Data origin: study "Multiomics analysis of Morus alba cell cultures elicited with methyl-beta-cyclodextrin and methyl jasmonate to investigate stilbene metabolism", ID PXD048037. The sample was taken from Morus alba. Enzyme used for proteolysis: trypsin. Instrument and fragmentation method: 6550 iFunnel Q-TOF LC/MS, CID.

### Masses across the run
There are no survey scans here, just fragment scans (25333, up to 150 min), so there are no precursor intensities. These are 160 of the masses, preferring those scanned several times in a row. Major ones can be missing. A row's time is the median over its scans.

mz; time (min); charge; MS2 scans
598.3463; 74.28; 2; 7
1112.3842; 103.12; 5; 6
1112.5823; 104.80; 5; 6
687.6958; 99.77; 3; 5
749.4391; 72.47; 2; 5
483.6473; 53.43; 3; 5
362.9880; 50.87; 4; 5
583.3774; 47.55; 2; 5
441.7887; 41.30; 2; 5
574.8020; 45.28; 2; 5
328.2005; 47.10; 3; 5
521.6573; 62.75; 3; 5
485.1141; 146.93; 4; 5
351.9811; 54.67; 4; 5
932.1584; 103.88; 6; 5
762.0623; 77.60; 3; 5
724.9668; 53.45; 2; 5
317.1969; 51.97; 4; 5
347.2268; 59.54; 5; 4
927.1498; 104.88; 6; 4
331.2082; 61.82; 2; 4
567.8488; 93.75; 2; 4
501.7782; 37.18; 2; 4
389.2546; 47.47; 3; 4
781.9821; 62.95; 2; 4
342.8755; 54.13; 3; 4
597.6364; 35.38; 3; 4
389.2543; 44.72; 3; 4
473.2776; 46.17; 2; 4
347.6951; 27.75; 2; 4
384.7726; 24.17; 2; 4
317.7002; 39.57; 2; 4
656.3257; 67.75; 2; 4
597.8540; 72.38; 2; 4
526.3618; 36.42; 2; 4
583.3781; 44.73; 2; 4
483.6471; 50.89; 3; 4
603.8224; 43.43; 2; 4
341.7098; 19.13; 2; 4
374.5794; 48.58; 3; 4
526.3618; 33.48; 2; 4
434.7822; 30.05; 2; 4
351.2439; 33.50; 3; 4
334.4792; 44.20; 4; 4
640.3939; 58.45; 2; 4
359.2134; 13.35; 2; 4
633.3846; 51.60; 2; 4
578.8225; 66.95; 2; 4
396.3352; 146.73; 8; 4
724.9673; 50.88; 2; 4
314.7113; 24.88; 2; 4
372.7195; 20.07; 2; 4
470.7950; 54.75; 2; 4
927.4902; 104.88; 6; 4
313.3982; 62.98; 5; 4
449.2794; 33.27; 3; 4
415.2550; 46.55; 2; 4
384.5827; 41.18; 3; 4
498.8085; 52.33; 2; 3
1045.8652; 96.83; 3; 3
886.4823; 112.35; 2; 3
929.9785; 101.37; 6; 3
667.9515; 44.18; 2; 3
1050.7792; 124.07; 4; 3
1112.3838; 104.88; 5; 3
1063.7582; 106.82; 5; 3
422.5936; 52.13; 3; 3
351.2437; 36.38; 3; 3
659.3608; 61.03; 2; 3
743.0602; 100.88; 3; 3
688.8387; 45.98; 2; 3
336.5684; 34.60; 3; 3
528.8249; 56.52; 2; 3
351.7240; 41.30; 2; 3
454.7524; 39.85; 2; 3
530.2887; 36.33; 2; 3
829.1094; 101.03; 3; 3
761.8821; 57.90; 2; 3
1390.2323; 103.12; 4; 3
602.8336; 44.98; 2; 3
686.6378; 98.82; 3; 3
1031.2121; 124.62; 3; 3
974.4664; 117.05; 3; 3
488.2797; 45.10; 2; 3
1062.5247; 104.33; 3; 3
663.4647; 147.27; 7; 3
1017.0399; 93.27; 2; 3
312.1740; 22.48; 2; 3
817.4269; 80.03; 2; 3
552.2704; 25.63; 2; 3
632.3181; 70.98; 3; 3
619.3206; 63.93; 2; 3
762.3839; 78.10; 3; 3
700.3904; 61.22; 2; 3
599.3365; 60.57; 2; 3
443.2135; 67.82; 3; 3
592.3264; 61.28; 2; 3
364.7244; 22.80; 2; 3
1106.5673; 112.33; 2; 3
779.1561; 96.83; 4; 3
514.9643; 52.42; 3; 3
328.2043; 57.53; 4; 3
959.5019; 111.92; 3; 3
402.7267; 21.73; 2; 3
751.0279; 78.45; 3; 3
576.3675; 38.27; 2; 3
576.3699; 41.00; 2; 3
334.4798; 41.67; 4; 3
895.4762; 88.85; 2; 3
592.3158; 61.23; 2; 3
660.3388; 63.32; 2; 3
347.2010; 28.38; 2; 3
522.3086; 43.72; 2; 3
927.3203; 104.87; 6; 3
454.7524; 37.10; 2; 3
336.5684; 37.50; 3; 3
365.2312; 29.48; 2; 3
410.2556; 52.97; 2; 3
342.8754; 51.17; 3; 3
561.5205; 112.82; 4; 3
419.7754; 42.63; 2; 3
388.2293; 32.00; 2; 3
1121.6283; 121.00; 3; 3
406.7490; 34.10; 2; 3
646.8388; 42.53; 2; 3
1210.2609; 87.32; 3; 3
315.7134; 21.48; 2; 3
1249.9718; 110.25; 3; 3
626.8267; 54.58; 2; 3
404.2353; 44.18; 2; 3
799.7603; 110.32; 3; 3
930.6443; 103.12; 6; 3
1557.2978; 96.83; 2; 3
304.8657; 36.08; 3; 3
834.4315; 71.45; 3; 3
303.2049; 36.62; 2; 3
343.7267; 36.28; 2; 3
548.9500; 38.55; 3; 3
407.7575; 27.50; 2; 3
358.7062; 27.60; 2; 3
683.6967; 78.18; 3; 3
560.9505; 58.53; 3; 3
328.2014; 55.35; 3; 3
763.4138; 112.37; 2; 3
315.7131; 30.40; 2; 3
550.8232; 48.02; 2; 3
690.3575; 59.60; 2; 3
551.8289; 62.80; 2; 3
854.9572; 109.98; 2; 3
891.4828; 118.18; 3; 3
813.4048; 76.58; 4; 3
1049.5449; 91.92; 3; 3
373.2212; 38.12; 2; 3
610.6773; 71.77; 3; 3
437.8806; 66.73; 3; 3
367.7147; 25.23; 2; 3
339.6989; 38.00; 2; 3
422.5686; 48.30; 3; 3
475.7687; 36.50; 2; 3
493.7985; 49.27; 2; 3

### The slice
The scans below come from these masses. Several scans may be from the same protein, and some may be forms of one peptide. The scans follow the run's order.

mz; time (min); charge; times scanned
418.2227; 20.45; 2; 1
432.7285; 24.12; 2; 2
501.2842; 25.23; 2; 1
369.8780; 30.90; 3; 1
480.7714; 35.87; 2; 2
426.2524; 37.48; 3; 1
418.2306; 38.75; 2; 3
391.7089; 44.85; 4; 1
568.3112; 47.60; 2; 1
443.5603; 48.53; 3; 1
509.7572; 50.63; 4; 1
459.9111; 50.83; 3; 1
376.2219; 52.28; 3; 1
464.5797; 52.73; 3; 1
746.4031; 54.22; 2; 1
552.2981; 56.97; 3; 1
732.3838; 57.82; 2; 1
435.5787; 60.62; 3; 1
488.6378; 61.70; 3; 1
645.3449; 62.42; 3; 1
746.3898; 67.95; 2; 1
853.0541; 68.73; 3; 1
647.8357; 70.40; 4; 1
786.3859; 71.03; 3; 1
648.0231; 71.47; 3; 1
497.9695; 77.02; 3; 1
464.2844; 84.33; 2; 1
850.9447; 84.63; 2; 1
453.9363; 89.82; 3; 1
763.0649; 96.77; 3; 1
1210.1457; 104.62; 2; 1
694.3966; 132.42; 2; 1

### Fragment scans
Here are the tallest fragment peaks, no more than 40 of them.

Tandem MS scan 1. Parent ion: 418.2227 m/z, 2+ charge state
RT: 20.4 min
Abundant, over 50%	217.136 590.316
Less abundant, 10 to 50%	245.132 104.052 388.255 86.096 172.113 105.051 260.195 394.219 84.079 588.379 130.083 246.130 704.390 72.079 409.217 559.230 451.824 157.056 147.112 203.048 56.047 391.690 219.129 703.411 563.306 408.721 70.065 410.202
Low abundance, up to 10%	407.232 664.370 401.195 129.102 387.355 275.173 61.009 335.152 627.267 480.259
Top candidate: C[+57.0215]SSIQLK - 70%; MISDIQK as its M+1 isotope - 10%
Protein: Pectin acetylesterase (L484_021346, W9SIN9, Morus notabilis), if the peptide is right
Peak identities (first sequence): immonium L/I = 86.10; y1-H2O = 129.10; y1 = 147.11; y2 = 260.20; y3 = 388.26; prec-H2O++ = 409.22; y5 = 588.38

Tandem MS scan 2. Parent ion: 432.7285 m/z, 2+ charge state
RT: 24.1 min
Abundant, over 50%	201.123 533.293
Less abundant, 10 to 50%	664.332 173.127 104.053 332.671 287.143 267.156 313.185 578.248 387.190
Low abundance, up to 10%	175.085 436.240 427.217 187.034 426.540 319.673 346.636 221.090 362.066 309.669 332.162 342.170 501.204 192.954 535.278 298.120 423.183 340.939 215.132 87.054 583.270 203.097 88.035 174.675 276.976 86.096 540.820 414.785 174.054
Top candidate: SLMPSTTK - 85%
Protein: Pectin acetylesterase (L484_021346, W9SIN9, Morus notabilis)
Peak identities: immonium L/I = 86.10; immonium M = 104.05; a2 = 173.13; b2 = 201.12; b3 = 332.16; y6++ = 332.67; internal PSTT = 387.19; y4 = 436.24; y5 = 533.29; y6 = 664.33

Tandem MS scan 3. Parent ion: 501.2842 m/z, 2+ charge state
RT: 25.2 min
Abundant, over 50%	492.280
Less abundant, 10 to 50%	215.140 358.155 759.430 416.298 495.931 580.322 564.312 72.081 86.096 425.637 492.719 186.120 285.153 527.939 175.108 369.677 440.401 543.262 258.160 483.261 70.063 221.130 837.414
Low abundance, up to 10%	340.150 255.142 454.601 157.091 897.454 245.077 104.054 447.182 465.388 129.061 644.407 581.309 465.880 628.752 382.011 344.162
Top candidate: EIDEVIKR - 90%
Protein: aldehyde dehydrogenase (NAD(+)) (L484_014994, W9RMT5, Morus notabilis)
Peak identities: immonium V = 72.08; immonium L/I = 86.10; a2 = 215.14; internal DE = 245.08; b3-H2O = 340.15; b3 = 358.16; y3 = 416.30; prec-H2O++ = 492.28; y5 = 644.41; y6 = 759.43

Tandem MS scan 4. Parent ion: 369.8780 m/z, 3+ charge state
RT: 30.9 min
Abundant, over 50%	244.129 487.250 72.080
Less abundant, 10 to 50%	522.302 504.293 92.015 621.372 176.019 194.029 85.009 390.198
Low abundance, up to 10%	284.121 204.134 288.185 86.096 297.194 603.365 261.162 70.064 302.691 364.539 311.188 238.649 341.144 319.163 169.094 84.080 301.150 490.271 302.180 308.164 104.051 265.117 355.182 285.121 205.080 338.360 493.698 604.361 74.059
Top candidate: IHGLTVPADGK - 99%
Protein: aldehyde dehydrogenase (NAD(+)) (L484_014994, W9RMT5, Morus notabilis)
Peak identities: immonium P = 70.06; immonium V = 72.08; y1++ = 74.06; immonium K-NH3 = 84.08; immonium L/I = 86.10; y2 = 204.13; y5++ = 244.13; internal PAD = 284.12; y3-H2O = 301.15; b6-H2O++ = 302.18; b6++ = 311.19; y3 = 319.16; internal PADG = 341.14; y4 = 390.20; y5 = 487.25; b5-H2O = 504.29; b5 = 522.30; b6-H2O = 603.37; b6 = 621.37

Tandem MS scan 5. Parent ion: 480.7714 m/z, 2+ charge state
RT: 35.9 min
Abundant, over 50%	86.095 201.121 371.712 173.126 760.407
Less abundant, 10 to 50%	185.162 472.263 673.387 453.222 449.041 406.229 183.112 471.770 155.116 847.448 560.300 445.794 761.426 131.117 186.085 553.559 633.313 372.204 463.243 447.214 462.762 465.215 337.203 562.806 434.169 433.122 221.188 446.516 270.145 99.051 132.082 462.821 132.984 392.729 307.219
Top candidate: LSSILNDAK - 99%
Protein: 26S proteasome non-ATPase regulatory subunit 2 homolog (L484_001328, W9RE24, Morus notabilis)
Peak identities: immonium L/I = 86.10; a2 = 173.13; b2-H2O = 183.11; b2 = 201.12; b3-H2O = 270.15; y6++ = 337.20; y7-H2O++ = 371.71; y7-NH3++ = 372.20; y4 = 447.21; prec-H2O++ = 471.77; prec-NH3++ = 472.26; y5 = 560.30; y6 = 673.39; y7 = 760.41; y8 = 847.45

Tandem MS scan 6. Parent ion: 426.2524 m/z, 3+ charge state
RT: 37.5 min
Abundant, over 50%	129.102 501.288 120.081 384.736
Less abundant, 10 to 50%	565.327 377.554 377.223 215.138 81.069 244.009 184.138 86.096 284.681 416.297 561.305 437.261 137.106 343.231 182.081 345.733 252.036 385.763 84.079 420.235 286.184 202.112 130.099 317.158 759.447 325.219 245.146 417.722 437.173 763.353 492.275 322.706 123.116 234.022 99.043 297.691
Top candidate: FKEIDEVIKR - 90%
Protein: aldehyde dehydrogenase (NAD(+)) (L484_014994, W9RMT5, Morus notabilis)
Peak identities: immonium L/I = 86.10; immonium F = 120.08; y2-NH3 = 286.18; y5++ = 322.71; a3 = 377.22; y3 = 416.30; y8-H2O++ = 492.28; y8++ = 501.29; y9++ = 565.33; y6 = 759.45

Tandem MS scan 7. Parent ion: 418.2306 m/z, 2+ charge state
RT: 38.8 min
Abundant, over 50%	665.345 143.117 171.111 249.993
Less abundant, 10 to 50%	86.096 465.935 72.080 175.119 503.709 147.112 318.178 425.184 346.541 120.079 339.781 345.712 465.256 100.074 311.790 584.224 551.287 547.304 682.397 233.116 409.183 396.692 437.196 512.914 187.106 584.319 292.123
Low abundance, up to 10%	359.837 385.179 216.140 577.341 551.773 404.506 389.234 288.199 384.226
Top candidate: AVFEELK - 75%
Protein: Glutaredoxin domain-containing protein (L484_024302, W9QHE7, Morus notabilis), if the peptide is right
Peak identities: immonium V = 72.08; immonium L/I = 86.10; immonium F = 120.08; a2 = 143.12; y1 = 147.11; b2 = 171.11; b3 = 318.18; y3 = 389.23; y5 = 665.35

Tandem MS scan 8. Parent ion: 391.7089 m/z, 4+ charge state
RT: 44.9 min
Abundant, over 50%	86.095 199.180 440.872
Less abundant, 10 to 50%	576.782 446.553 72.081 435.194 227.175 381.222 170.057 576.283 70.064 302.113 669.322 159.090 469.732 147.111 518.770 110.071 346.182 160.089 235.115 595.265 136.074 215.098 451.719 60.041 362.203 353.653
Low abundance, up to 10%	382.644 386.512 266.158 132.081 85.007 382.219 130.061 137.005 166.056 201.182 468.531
Top candidate: IIWDVGHQAYPHK - 90%
Protein: 1-deoxy-D-xylulose-5-phosphate synthase (DXS, A0A1D8KVV2, Morus alba)
Peak identities: immonium P = 70.06; immonium V = 72.08; immonium L/I = 86.10; immonium H = 110.07; immonium Y = 136.07; y1 = 147.11; immonium W = 159.09; a2 = 199.18; b2 = 227.18; internal WD = 302.11; y9+++ = 346.18; y3 = 381.22; y11+++ = 446.55; y9++ = 518.77; y10++ = 576.28; y11++ = 669.32

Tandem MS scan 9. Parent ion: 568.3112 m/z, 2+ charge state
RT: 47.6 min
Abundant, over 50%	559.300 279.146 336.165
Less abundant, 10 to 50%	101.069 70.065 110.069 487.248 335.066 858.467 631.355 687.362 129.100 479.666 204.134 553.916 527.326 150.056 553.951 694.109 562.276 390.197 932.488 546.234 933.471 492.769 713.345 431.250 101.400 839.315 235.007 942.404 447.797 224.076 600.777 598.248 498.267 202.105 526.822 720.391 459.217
Against scan 4, the neutral mass is about 28.00 Da heavier. The peaks in common include scan 4's y2, y4 and y5.
Top candidate: [+27.9949]-IHGLTVPADGK - 85%
Protein: aldehyde dehydrogenase (NAD(+)) (L484_014994, W9RMT5, Morus notabilis)
Peak identities: immonium P = 70.07; immonium H = 110.07; y2 = 204.13; b2 = 279.15; b3 = 336.17; y4 = 390.20; y5 = 487.25; prec-H2O++ = 559.30; b6-H2O = 631.36; y7 = 687.36; b9 = 932.49

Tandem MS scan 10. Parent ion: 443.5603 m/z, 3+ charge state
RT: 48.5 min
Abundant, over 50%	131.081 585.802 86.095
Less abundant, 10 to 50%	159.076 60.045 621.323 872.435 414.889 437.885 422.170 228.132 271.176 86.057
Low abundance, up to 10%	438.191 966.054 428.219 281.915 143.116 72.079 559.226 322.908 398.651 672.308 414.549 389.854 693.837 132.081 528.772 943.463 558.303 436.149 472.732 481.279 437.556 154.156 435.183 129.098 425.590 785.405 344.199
Top candidate: SAGGLASILHC[+57.0215]DK - 99%
Protein: Pectin acetylesterase (L484_021346, W9SIN9, Morus notabilis)
Peak identities: a1 = 60.05; immonium L/I = 86.10; a2 = 131.08; b2 = 159.08; internal GGL = 228.13; y12+++ = 414.55; y3 = 422.17; prec-H2O+++ = 437.56; prec-NH3+++ = 437.89; y9++ = 528.77; y4 = 559.23; y11++ = 585.80; y12++ = 621.32; y5 = 672.31; y6 = 785.41; y7 = 872.44; y8 = 943.46

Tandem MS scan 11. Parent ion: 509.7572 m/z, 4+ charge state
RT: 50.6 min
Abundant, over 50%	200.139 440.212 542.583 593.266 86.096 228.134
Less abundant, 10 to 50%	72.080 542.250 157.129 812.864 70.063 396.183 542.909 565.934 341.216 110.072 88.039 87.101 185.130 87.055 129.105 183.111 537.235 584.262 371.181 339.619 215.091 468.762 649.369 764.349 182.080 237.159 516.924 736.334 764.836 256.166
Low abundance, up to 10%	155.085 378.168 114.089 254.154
Top candidate: NILAPGVADPHGTWHYC[+57.0215]K - 90%
Protein: Pectin acetylesterase (L484_021346, W9SIN9, Morus notabilis)
Peak identities: immonium P = 70.06; immonium V = 72.08; immonium L/I = 86.10; a1 = 87.06; immonium D = 88.04; immonium H = 110.07; a2 = 200.14; b2 = 228.13; b3 = 341.22; internal PGVAD = 440.21; y14+++ = 542.25; y14+++ isotope = 542.58; y15+++ = 565.93; y9-H2O++ = 584.26; y9++ = 593.27; y13++ = 764.35; y14++ = 812.86

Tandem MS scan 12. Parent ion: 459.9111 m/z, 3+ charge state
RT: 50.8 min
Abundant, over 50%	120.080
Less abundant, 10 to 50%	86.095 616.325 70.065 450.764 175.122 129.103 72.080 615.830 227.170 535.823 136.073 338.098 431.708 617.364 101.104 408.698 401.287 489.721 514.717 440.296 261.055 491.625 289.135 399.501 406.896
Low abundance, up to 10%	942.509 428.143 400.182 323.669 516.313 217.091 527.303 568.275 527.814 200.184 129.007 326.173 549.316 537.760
Top candidate: FC[+57.0215]KPLDTDLIR - 99%
Protein: 1-deoxy-D-xylulose-5-phosphate synthase (DXS, A0A1D8KVV2, Morus alba)
Peak identities: immonium P = 70.07; immonium L/I = 86.10; immonium F = 120.08; y1 = 175.12; internal C[+57.0215]K = 289.14; b5++ = 323.67; internal PLD = 326.17; y3 = 401.29; b7++ = 431.71; y4 = 516.31; y9-NH3++ = 527.30; y9++ = 535.82; y10++ = 615.83; y5 = 617.36; y8 = 942.51

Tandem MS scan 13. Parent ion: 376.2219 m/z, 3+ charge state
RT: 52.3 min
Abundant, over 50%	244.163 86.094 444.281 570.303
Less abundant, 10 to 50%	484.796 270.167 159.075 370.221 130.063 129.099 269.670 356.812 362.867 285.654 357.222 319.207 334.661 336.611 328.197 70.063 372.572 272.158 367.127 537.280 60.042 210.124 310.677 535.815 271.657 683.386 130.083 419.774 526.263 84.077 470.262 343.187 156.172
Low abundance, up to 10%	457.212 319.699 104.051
Top candidate: GTKPWLSLPK - 75%
Protein: 40S ribosomal protein S4 (L484_006934, W9QN52, Morus notabilis), if the peptide is right
Peak identities: immonium P = 70.06; immonium L/I = 86.09; b2 = 159.08; y2 = 244.16; b5++ = 285.65; prec-H2O+++ = 370.22; y4 = 444.28; y8++ = 484.80; b5 = 570.30; b6 = 683.39

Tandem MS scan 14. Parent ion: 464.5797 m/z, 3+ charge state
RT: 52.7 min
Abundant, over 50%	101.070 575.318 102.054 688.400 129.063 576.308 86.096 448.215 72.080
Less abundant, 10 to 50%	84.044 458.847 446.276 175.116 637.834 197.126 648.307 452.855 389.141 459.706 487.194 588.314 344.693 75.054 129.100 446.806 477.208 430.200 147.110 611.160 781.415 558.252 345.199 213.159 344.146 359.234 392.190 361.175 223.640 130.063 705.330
Top candidate: GAQYGVQIESALR - 99%
Protein: Chalcone-flavonone isomerase family protein (CHI3, A0A0M4KLL4, Morus alba)
Peak identities: immonium V = 72.08; immonium E-H2O = 84.04; immonium L/I = 86.10; a2 = 101.07; immonium E = 102.05; b2 = 129.06; y1 = 175.12; y4++ = 223.64; y3 = 359.23; y4 = 446.28; b5 = 477.21; y5 = 575.32; y6 = 688.40

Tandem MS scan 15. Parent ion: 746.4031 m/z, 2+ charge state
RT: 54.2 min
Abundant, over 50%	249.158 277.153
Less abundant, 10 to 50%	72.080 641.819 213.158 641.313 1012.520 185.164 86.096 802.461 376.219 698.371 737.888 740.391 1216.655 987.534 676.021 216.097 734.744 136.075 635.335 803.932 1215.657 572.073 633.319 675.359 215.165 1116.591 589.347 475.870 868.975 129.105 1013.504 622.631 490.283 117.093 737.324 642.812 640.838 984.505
Top candidate: YIVENANVVETIK - 90%
Protein: Chalcone-flavonone isomerase family protein (CHI3, A0A0M4KLL4, Morus alba)
Peak identities: immonium V = 72.08; immonium L/I = 86.10; immonium Y = 136.08; internal IV-CO = 185.16; internal IV = 213.16; a2 = 249.16; b2 = 277.15; b3 = 376.22; y4 = 490.28; y5 = 589.35; prec-NH3++ = 737.89; y7 = 802.46; b9-H2O = 984.51; y9 = 987.53; y10 = 1116.59; y11 = 1215.66; y11 isotope = 1216.66

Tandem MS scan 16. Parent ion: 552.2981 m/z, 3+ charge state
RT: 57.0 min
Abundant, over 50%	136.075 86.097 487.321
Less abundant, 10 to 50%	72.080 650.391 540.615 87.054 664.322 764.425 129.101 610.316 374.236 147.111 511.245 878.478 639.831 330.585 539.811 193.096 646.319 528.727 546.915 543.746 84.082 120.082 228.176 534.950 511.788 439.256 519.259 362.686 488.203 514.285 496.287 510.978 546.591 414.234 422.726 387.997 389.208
Top candidate: EKGVYSLNNYLQVK - 99%
Protein: aldehyde dehydrogenase (NAD(+)) (L484_014994, W9RMT5, Morus notabilis)
Peak identities: immonium V = 72.08; immonium L/I = 86.10; immonium N = 87.05; y1-H2O = 129.10; immonium Y = 136.08; y1 = 147.11; y3 = 374.24; b7++ = 389.21; b4 = 414.23; y4 = 487.32; y8++ = 496.29; b6-H2O = 646.32; y5 = 650.39; b6 = 664.32; y6 = 764.43; y7 = 878.48

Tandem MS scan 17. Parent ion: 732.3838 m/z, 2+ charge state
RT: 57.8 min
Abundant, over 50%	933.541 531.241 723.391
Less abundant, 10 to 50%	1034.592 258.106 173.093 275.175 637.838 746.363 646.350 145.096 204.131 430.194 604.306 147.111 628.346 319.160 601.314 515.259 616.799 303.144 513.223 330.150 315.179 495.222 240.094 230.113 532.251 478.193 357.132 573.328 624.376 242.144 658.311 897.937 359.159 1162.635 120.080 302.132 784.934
Top candidate: TAEQTPLTALYAGK - 90%
Protein: aldehyde dehydrogenase (NAD(+)) (L484_014994, W9RMT5, Morus notabilis)
Peak identities: a2 = 145.10; y1 = 147.11; b2 = 173.09; y2 = 204.13; internal QT = 230.11; y3 = 275.18; b3 = 302.13; b4 = 430.19; b5-H2O = 513.22; b5 = 531.24; y12-NH3++ = 637.84; y12++ = 646.35; y7 = 723.39; y9 = 933.54; y10 = 1034.59; y11 = 1162.64

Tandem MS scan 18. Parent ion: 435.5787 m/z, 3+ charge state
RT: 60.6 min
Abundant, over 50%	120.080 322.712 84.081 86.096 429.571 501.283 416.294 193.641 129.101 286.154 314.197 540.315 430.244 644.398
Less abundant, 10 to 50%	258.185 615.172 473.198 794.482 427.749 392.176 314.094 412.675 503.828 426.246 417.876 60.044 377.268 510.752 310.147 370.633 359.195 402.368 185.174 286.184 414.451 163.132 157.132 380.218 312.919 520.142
Top candidate: [+27.9949]-FKEIDEVIKR - 65%; FK[+27.9949]EIDEVIKR - 25%
Protein: aldehyde dehydrogenase (NAD(+)) (L484_014994, W9RMT5, Morus notabilis)
Peak identities (first sequence): immonium K-NH3 = 84.08; immonium L/I = 86.10; immonium F = 120.08; y4++ = 258.19; b2-H2O = 286.15; y2-NH3 = 286.18; y5-NH3++ = 314.20; y6++ = 380.22; y3 = 416.29; y7-H2O++ = 427.75; prec-H2O+++ = 429.57; y8++ = 501.28; y5 = 644.40

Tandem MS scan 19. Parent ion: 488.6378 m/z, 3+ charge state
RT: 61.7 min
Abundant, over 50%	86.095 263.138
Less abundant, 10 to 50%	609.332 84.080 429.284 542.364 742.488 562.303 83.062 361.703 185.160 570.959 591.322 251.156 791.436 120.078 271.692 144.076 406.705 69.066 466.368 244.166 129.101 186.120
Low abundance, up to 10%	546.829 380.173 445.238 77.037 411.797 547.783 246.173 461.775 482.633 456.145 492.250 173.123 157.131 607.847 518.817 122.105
Top candidate: HISATVLSLLGKPK - 90%
Protein: 1-deoxy-D-xylulose-5-phosphate synthase (DXS, A0A1D8KVV2, Morus alba)
Peak identities: immonium K-NH3 = 84.08; immonium L/I = 86.10; y1-H2O = 129.10; y2 = 244.17; y4 = 429.28; b9++ = 461.78; prec-H2O+++ = 482.63; b5-H2O = 492.25; y5 = 542.36; b11++ = 546.83; b6-H2O = 591.32; b6 = 609.33; y7 = 742.49; b8-H2O = 791.44

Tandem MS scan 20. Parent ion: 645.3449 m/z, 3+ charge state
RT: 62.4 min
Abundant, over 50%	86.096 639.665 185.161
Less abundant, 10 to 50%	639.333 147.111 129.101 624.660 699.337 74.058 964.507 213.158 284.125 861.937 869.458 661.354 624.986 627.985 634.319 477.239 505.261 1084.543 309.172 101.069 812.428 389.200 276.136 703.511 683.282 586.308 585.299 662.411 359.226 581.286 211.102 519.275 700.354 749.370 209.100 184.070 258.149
Top candidate: IVGIHAAMGGGTGLNYFQK - 90%
Protein: 1-deoxy-D-xylulose-5-phosphate synthase (DXS, A0A1D8KVV2, Morus alba)
Peak identities: immonium L/I = 86.10; immonium Q = 101.07; y1-H2O = 129.10; y1 = 147.11; a2 = 185.16; b2 = 213.16; y2-NH3 = 258.15; internal FQ = 276.14; y8-NH3++ = 477.24; y9-H2O++ = 505.26; y4 = 585.30; prec-H2O+++ = 639.33; prec-NH3+++ = 639.67; b7 = 662.41; y5 = 699.34; y6 = 812.43; y7 = 869.46; b11 = 964.51; y10 = 1084.54

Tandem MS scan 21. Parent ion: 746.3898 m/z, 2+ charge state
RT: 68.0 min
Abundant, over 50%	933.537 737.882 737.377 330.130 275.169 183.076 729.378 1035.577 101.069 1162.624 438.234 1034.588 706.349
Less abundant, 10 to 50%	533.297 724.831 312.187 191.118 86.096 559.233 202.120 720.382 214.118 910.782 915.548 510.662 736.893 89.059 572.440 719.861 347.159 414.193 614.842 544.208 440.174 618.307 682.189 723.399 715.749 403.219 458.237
Top candidate: [+27.9949]-TAEQTPLTALYAGK - 40%
Protein: aldehyde dehydrogenase (NAD(+)) (L484_014994, W9RMT5, Morus notabilis), if the peptide is right
Peak identities: immonium L/I = 86.10; immonium Q = 101.07; b2-H2O = 183.08; y3 = 275.17; b3 = 330.13; y4 = 438.23; b4-H2O = 440.17; b5 = 559.23; y7 = 723.40; prec-H2O++ = 737.38; prec-NH3++ = 737.88; y9 = 933.54; y10 = 1034.59; y11 = 1162.62

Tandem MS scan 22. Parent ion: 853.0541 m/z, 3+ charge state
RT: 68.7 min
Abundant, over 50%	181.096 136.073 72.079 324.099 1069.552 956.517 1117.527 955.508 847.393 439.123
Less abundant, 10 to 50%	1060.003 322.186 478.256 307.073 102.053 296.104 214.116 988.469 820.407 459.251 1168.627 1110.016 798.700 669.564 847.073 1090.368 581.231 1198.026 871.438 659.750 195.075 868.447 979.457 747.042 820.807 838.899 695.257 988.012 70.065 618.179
Top candidate: YC[+57.0215]DGSSFTGDVEAVNPATNLHFR - 90%
Protein: Pectin acetylesterase (L484_021346, W9SIN9, Morus notabilis)
Peak identities: immonium P = 70.07; immonium V = 72.08; immonium E = 102.05; immonium Y = 136.07; internal VN = 214.12; a2 = 296.10; y2 = 322.19; b2 = 324.10; b3 = 439.12; y3 = 459.25; y8++ = 478.26; y15++ = 820.41; y8 = 955.51; y8 isotope = 956.52; y18-NH3++ = 979.46; y20++ = 1060.00; y9 = 1069.55; b10 = 1090.37; y21++ = 1117.53; y10 = 1168.63

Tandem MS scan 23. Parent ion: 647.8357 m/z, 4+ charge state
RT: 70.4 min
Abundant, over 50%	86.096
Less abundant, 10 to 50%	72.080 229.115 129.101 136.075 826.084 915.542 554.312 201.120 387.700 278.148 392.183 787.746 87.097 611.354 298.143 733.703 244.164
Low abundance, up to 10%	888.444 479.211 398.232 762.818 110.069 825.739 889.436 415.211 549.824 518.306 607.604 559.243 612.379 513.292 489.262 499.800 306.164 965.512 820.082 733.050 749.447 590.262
Top candidate: IDYSGEKPATPLLDSINYPVHMK - 90%
Protein: 1-deoxy-D-xylulose-5-phosphate synthase (DXS, A0A1D8KVV2, Morus alba)
Peak identities: immonium V = 72.08; immonium L/I = 86.10; immonium L/I isotope = 87.10; immonium H = 110.07; y1-H2O = 129.10; immonium Y = 136.08; a2 = 201.12; b2 = 229.12; y2 = 278.15; y5++ = 306.16; y6++ = 387.70; b3 = 392.18; y3 = 415.21; b4 = 479.21; y20+++ = 733.05; y22+++ = 825.74; y7 = 888.44

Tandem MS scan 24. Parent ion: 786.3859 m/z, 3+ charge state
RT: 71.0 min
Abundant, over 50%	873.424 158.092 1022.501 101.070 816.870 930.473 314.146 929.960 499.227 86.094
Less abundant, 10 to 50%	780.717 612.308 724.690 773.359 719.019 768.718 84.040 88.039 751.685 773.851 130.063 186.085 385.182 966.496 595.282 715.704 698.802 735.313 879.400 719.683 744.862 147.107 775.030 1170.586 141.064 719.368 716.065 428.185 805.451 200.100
Top candidate: NAQNAILSGC[+57.0215]SAGGLASILHC[+57.0215]DK - 90%
Protein: Pectin acetylesterase (L484_021346, W9SIN9, Morus notabilis)
Peak identities: immonium L/I = 86.09; immonium D = 88.04; immonium Q = 101.07; a2 = 158.09; b2 = 186.09; b3 = 314.15; internal AQNA = 385.18; b4 = 428.19; b5 = 499.23; b6-NH3 = 595.28; b6 = 612.31; y21+++ = 724.69; y14++ = 744.86; y15++ = 773.36; prec-NH3+++ = 780.72; y16++ = 816.87; y17++ = 873.42; y18++ = 929.96; y20++ = 1022.50; y11 = 1170.59

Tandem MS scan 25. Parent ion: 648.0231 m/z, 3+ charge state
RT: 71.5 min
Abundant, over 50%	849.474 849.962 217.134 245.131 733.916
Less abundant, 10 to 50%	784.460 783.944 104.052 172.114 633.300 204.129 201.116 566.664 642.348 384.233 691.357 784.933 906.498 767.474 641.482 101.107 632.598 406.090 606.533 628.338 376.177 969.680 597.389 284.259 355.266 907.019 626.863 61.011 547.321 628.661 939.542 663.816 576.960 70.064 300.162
Top candidate: MLMTVDENLKPLSVPVR - 60%
Protein: 26S proteasome non-ATPase regulatory subunit 2 homolog (L484_001328, W9RE24, Morus notabilis), if the peptide is right
Peak identities: immonium P = 70.06; immonium K = 101.11; immonium M = 104.05; a2 = 217.13; b2 = 245.13; prec-NH3+++ = 642.35; y7 = 767.47; y14++ = 783.94

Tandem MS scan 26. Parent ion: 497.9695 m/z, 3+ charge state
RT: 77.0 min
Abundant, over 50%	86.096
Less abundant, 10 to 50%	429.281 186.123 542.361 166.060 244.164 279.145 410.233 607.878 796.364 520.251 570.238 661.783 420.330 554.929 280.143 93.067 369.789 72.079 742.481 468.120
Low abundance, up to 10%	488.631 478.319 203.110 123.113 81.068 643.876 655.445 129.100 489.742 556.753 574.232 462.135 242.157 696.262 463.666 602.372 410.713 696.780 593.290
Against scan 19, the neutral mass is about 28.00 Da heavier. Shared peaks include that scan's y2, y4, y5 and y7.
Top candidate: [+27.9949]-HISATVLSLLGKPK - 85%
Protein: 1-deoxy-D-xylulose-5-phosphate synthase (DXS, A0A1D8KVV2, Morus alba)
Peak identities: immonium V = 72.08; immonium L/I = 86.10; y1-H2O = 129.10; b1 = 166.06; internal GK = 186.12; y2 = 244.16; b2 = 279.15; y4 = 429.28; b5-H2O = 520.25; y5 = 542.36; y6 = 655.45; y7 = 742.48

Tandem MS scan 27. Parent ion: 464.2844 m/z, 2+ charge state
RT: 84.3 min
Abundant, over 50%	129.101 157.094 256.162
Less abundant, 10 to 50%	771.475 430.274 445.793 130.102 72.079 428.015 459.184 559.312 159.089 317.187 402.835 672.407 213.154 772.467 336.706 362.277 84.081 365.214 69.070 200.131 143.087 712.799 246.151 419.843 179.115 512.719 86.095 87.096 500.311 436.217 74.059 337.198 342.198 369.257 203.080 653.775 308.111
Top candidate: [+43.0058]-IVLELAAR - 90%
Protein: aldehyde dehydrogenase (NAD(+)) (L484_014994, W9RMT5, Morus notabilis)
Peak identities: immonium V = 72.08; immonium L/I = 86.10; a1 = 129.10; b1 = 157.09; y2 = 246.15; b2 = 256.16; y3 = 317.19; y6++ = 336.71; internal VLE = 342.20; b3 = 369.26; y4 = 430.27; y5 = 559.31; y6 = 672.41; y7 = 771.48

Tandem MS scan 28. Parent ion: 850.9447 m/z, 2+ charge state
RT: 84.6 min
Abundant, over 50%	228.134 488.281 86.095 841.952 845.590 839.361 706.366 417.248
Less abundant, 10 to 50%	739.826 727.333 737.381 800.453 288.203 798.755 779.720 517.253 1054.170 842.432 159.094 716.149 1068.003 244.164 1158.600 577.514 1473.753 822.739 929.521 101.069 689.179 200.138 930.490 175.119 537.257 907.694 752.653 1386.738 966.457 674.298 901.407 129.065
Top candidate: NLSTQDLEQLAAELR - 99%
Protein: 1-deoxy-D-xylulose-5-phosphate synthase (DXS, A0A1D8KVV2, Morus alba)
Peak identities: immonium L/I = 86.10; y1 = 175.12; a2 = 200.14; b2 = 228.13; y2 = 288.20; y3 = 417.25; y4 = 488.28; y13++ = 737.38; y7 = 800.45; prec-H2O++ = 841.95; prec-NH3++ = 842.43; y12 = 1386.74; y13 = 1473.75

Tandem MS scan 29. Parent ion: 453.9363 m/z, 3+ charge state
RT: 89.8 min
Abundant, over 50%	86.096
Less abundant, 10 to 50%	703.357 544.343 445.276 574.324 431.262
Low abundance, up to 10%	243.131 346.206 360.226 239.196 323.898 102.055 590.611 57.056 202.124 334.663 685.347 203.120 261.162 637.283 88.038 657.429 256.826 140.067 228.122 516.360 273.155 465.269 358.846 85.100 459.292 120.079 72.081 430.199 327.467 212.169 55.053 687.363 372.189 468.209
Top candidate: VFLAIIEDLQAK - 99%
Protein: Pectin acetylesterase (L484_021346, W9SIN9, Morus notabilis)
Peak identities: immonium V = 72.08; immonium L/I = 86.10; immonium D = 88.04; immonium E = 102.06; immonium F = 120.08; internal IE = 243.13; y3 = 346.21; b3 = 360.23; b4 = 431.26; internal FLAI = 445.28; y4 = 459.29; y8++ = 465.27; b5 = 544.34; b6 = 657.43; y6-H2O = 685.35; y6 = 703.36

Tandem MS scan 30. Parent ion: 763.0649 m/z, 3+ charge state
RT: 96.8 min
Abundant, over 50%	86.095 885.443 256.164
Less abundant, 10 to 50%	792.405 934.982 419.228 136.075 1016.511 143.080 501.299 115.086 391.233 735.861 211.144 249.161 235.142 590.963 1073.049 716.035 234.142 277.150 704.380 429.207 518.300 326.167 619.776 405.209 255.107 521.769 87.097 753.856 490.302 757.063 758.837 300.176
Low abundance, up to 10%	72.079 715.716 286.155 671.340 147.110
Top candidate: AALYVWLEVEAHQFEPVASK - 99%
Protein: glutathione transferase (L484_009076, W9QLQ7, Morus notabilis)
Peak identities: immonium V = 72.08; immonium L/I = 86.10; immonium L/I isotope = 87.10; a2 = 115.09; immonium Y = 136.08; b2 = 143.08; y1 = 147.11; y2 = 234.14; b3 = 256.16; internal VW = 286.16; internal EPV = 326.17; a4 = 391.23; b4 = 419.23; a5 = 490.30; y5 = 501.30; b5 = 518.30; y9++ = 521.77; y12++ = 671.34; b6 = 704.38; y13++ = 735.86; prec-H2O+++ = 757.06; y14++ = 792.41; y15++ = 885.44; y16++ = 934.98; y17++ = 1016.51; y18++ = 1073.05

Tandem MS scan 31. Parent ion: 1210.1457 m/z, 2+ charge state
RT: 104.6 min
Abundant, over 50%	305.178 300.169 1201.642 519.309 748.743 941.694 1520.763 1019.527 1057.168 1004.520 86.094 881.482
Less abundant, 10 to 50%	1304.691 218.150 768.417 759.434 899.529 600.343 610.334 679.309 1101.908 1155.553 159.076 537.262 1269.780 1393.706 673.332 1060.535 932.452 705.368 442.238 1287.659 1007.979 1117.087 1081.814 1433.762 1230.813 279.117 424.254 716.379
Top candidate: WLLGGTSALSEATISNLADTLSAK - 90%
Protein: Chalcone-flavonone isomerase family protein (CHI3, A0A0M4KLL4, Morus alba)
Peak identities: immonium L/I = 86.09; internal GT = 159.08; y2 = 218.15; b2 = 300.17; y3 = 305.18; y5 = 519.31; b6-H2O = 610.33; y7 = 705.37; b9-H2O = 881.48; y10 = 1019.53; y22++ = 1060.54; y23++ = 1117.09; b13 = 1287.66; y13 = 1304.69; y15 = 1520.76

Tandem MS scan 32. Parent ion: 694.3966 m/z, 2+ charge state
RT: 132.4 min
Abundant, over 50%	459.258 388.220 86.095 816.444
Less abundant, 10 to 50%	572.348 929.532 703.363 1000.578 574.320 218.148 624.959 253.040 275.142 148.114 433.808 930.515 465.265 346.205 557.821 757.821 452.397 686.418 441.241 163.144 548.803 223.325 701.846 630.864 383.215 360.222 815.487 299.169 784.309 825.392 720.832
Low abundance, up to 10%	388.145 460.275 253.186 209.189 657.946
Against scan 29, the neutral mass is about 27.99 Da heavier. Recurring here: that scan's y3, y6 and y8++. Shifted by that mass: scan 29's b3 to 388.22, b4 to 459.26, b5 to 572.35.
Top candidate: [+27.9949]-VFLAIIEDLQAK - 90%
Protein: Pectin acetylesterase (L484_021346, W9SIN9, Morus notabilis)
Peak identities: immonium L/I = 86.10; y2 = 218.15; b2 = 275.14; y3 = 346.21; a3 = 360.22; b3 = 388.22; b4-H2O = 441.24; b4 = 459.26; y8++ = 465.27; b5 = 572.35; y5 = 574.32; y11++ = 630.86; y6 = 703.36; y7 = 816.44; y8 = 929.53; y9 = 1000.58

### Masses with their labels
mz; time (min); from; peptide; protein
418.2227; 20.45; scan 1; C[+57.0215]SSIQLK (uncertain); Pectin acetylesterase (W9SIN9), if the peptide is right
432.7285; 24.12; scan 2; SLMPSTTK; Pectin acetylesterase (W9SIN9)
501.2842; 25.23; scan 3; EIDEVIKR; aldehyde dehydrogenase (NAD(+)) (W9RMT5)
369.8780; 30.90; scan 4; IHGLTVPADGK; aldehyde dehydrogenase (NAD(+)) (W9RMT5)
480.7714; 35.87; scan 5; LSSILNDAK; 26S proteasome non-ATPase regulatory subunit 2 homolog (W9RE24)
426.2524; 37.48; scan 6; FKEIDEVIKR; aldehyde dehydrogenase (NAD(+)) (W9RMT5)
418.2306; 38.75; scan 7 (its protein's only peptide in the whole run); AVFEELK (uncertain); Glutaredoxin domain-containing protein (W9QHE7), if the peptide is right (rests on one peptide)
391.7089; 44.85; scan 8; IIWDVGHQAYPHK; DXS
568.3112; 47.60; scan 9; [+27.9949]-IHGLTVPADGK; aldehyde dehydrogenase (NAD(+)) (W9RMT5)
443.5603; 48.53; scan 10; SAGGLASILHC[+57.0215]DK; Pectin acetylesterase (W9SIN9)
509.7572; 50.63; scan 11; NILAPGVADPHGTWHYC[+57.0215]K; Pectin acetylesterase (W9SIN9)
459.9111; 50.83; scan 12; FC[+57.0215]KPLDTDLIR; DXS
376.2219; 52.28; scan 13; GTKPWLSLPK (uncertain); 40S ribosomal protein S4 (W9QN52), if the peptide is right
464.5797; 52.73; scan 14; GAQYGVQIESALR; CHI3
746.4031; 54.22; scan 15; YIVENANVVETIK; CHI3
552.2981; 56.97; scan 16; EKGVYSLNNYLQVK; aldehyde dehydrogenase (NAD(+)) (W9RMT5)
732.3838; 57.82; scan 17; TAEQTPLTALYAGK; aldehyde dehydrogenase (NAD(+)) (W9RMT5)
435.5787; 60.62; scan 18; [+27.9949]-FKEIDEVIKR (site uncertain); aldehyde dehydrogenase (NAD(+)) (W9RMT5)
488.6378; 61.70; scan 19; HISATVLSLLGKPK; DXS
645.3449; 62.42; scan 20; IVGIHAAMGGGTGLNYFQK; DXS
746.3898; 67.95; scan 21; [+27.9949]-TAEQTPLTALYAGK (only a guess); aldehyde dehydrogenase (NAD(+)) (W9RMT5), if the peptide is right
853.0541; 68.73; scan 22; YC[+57.0215]DGSSFTGDVEAVNPATNLHFR; Pectin acetylesterase (W9SIN9)
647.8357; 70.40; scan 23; IDYSGEKPATPLLDSINYPVHMK; DXS
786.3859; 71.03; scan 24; NAQNAILSGC[+57.0215]SAGGLASILHC[+57.0215]DK; Pectin acetylesterase (W9SIN9)
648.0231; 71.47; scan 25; MLMTVDENLKPLSVPVR (uncertain); 26S proteasome non-ATPase regulatory subunit 2 homolog (W9RE24), if the peptide is right
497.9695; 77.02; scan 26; [+27.9949]-HISATVLSLLGKPK; DXS
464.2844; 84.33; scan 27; [+43.0058]-IVLELAAR; aldehyde dehydrogenase (NAD(+)) (W9RMT5)
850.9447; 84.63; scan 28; NLSTQDLEQLAAELR; DXS
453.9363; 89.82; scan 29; VFLAIIEDLQAK; Pectin acetylesterase (W9SIN9)
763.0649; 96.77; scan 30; AALYVWLEVEAHQFEPVASK; glutathione transferase (W9QLQ7)
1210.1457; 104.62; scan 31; WLLGGTSALSEATISNLADTLSAK; CHI3
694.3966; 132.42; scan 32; [+27.9949]-VFLAIIEDLQAK; Pectin acetylesterase (W9SIN9)

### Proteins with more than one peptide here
- Scans 2, 10, 11, 22, 24, 29 and 32: 6 peptides of Pectin acetylesterase (L484_021346, W9SIN9, Morus notabilis). These scans cover residues 111-133, 137-148, 152-174, 177-184 and 264-281 of its 386 residues. Scan 1 may belong here too.
- Scans 3, 4, 6, 9, 16, 17, 18 and 27: 6 peptides of aldehyde dehydrogenase (NAD(+)) (L484_014994, W9RMT5, Morus notabilis). These scans cover residues 184-194, 238-251, 297-304, 455-464 and 521-534 of its 546 residues. Scan 21 may belong here too.
- Scans 8, 12, 19, 20, 23, 26 and 28: 6 peptides of 1-deoxy-D-xylulose-5-phosphate synthase (DXS, A0A1D8KVV2, Morus alba). These scans cover residues 60-97, 135-147, 414-432, 617-627 and 695-708 of its 714 residues.
- Scans 14, 15 and 31: 3 peptides of Chalcone-flavonone isomerase family protein (CHI3, A0A0M4KLL4, Morus alba). These scans cover residues 97-109, 169-181 and 183-206 of its 208 residues.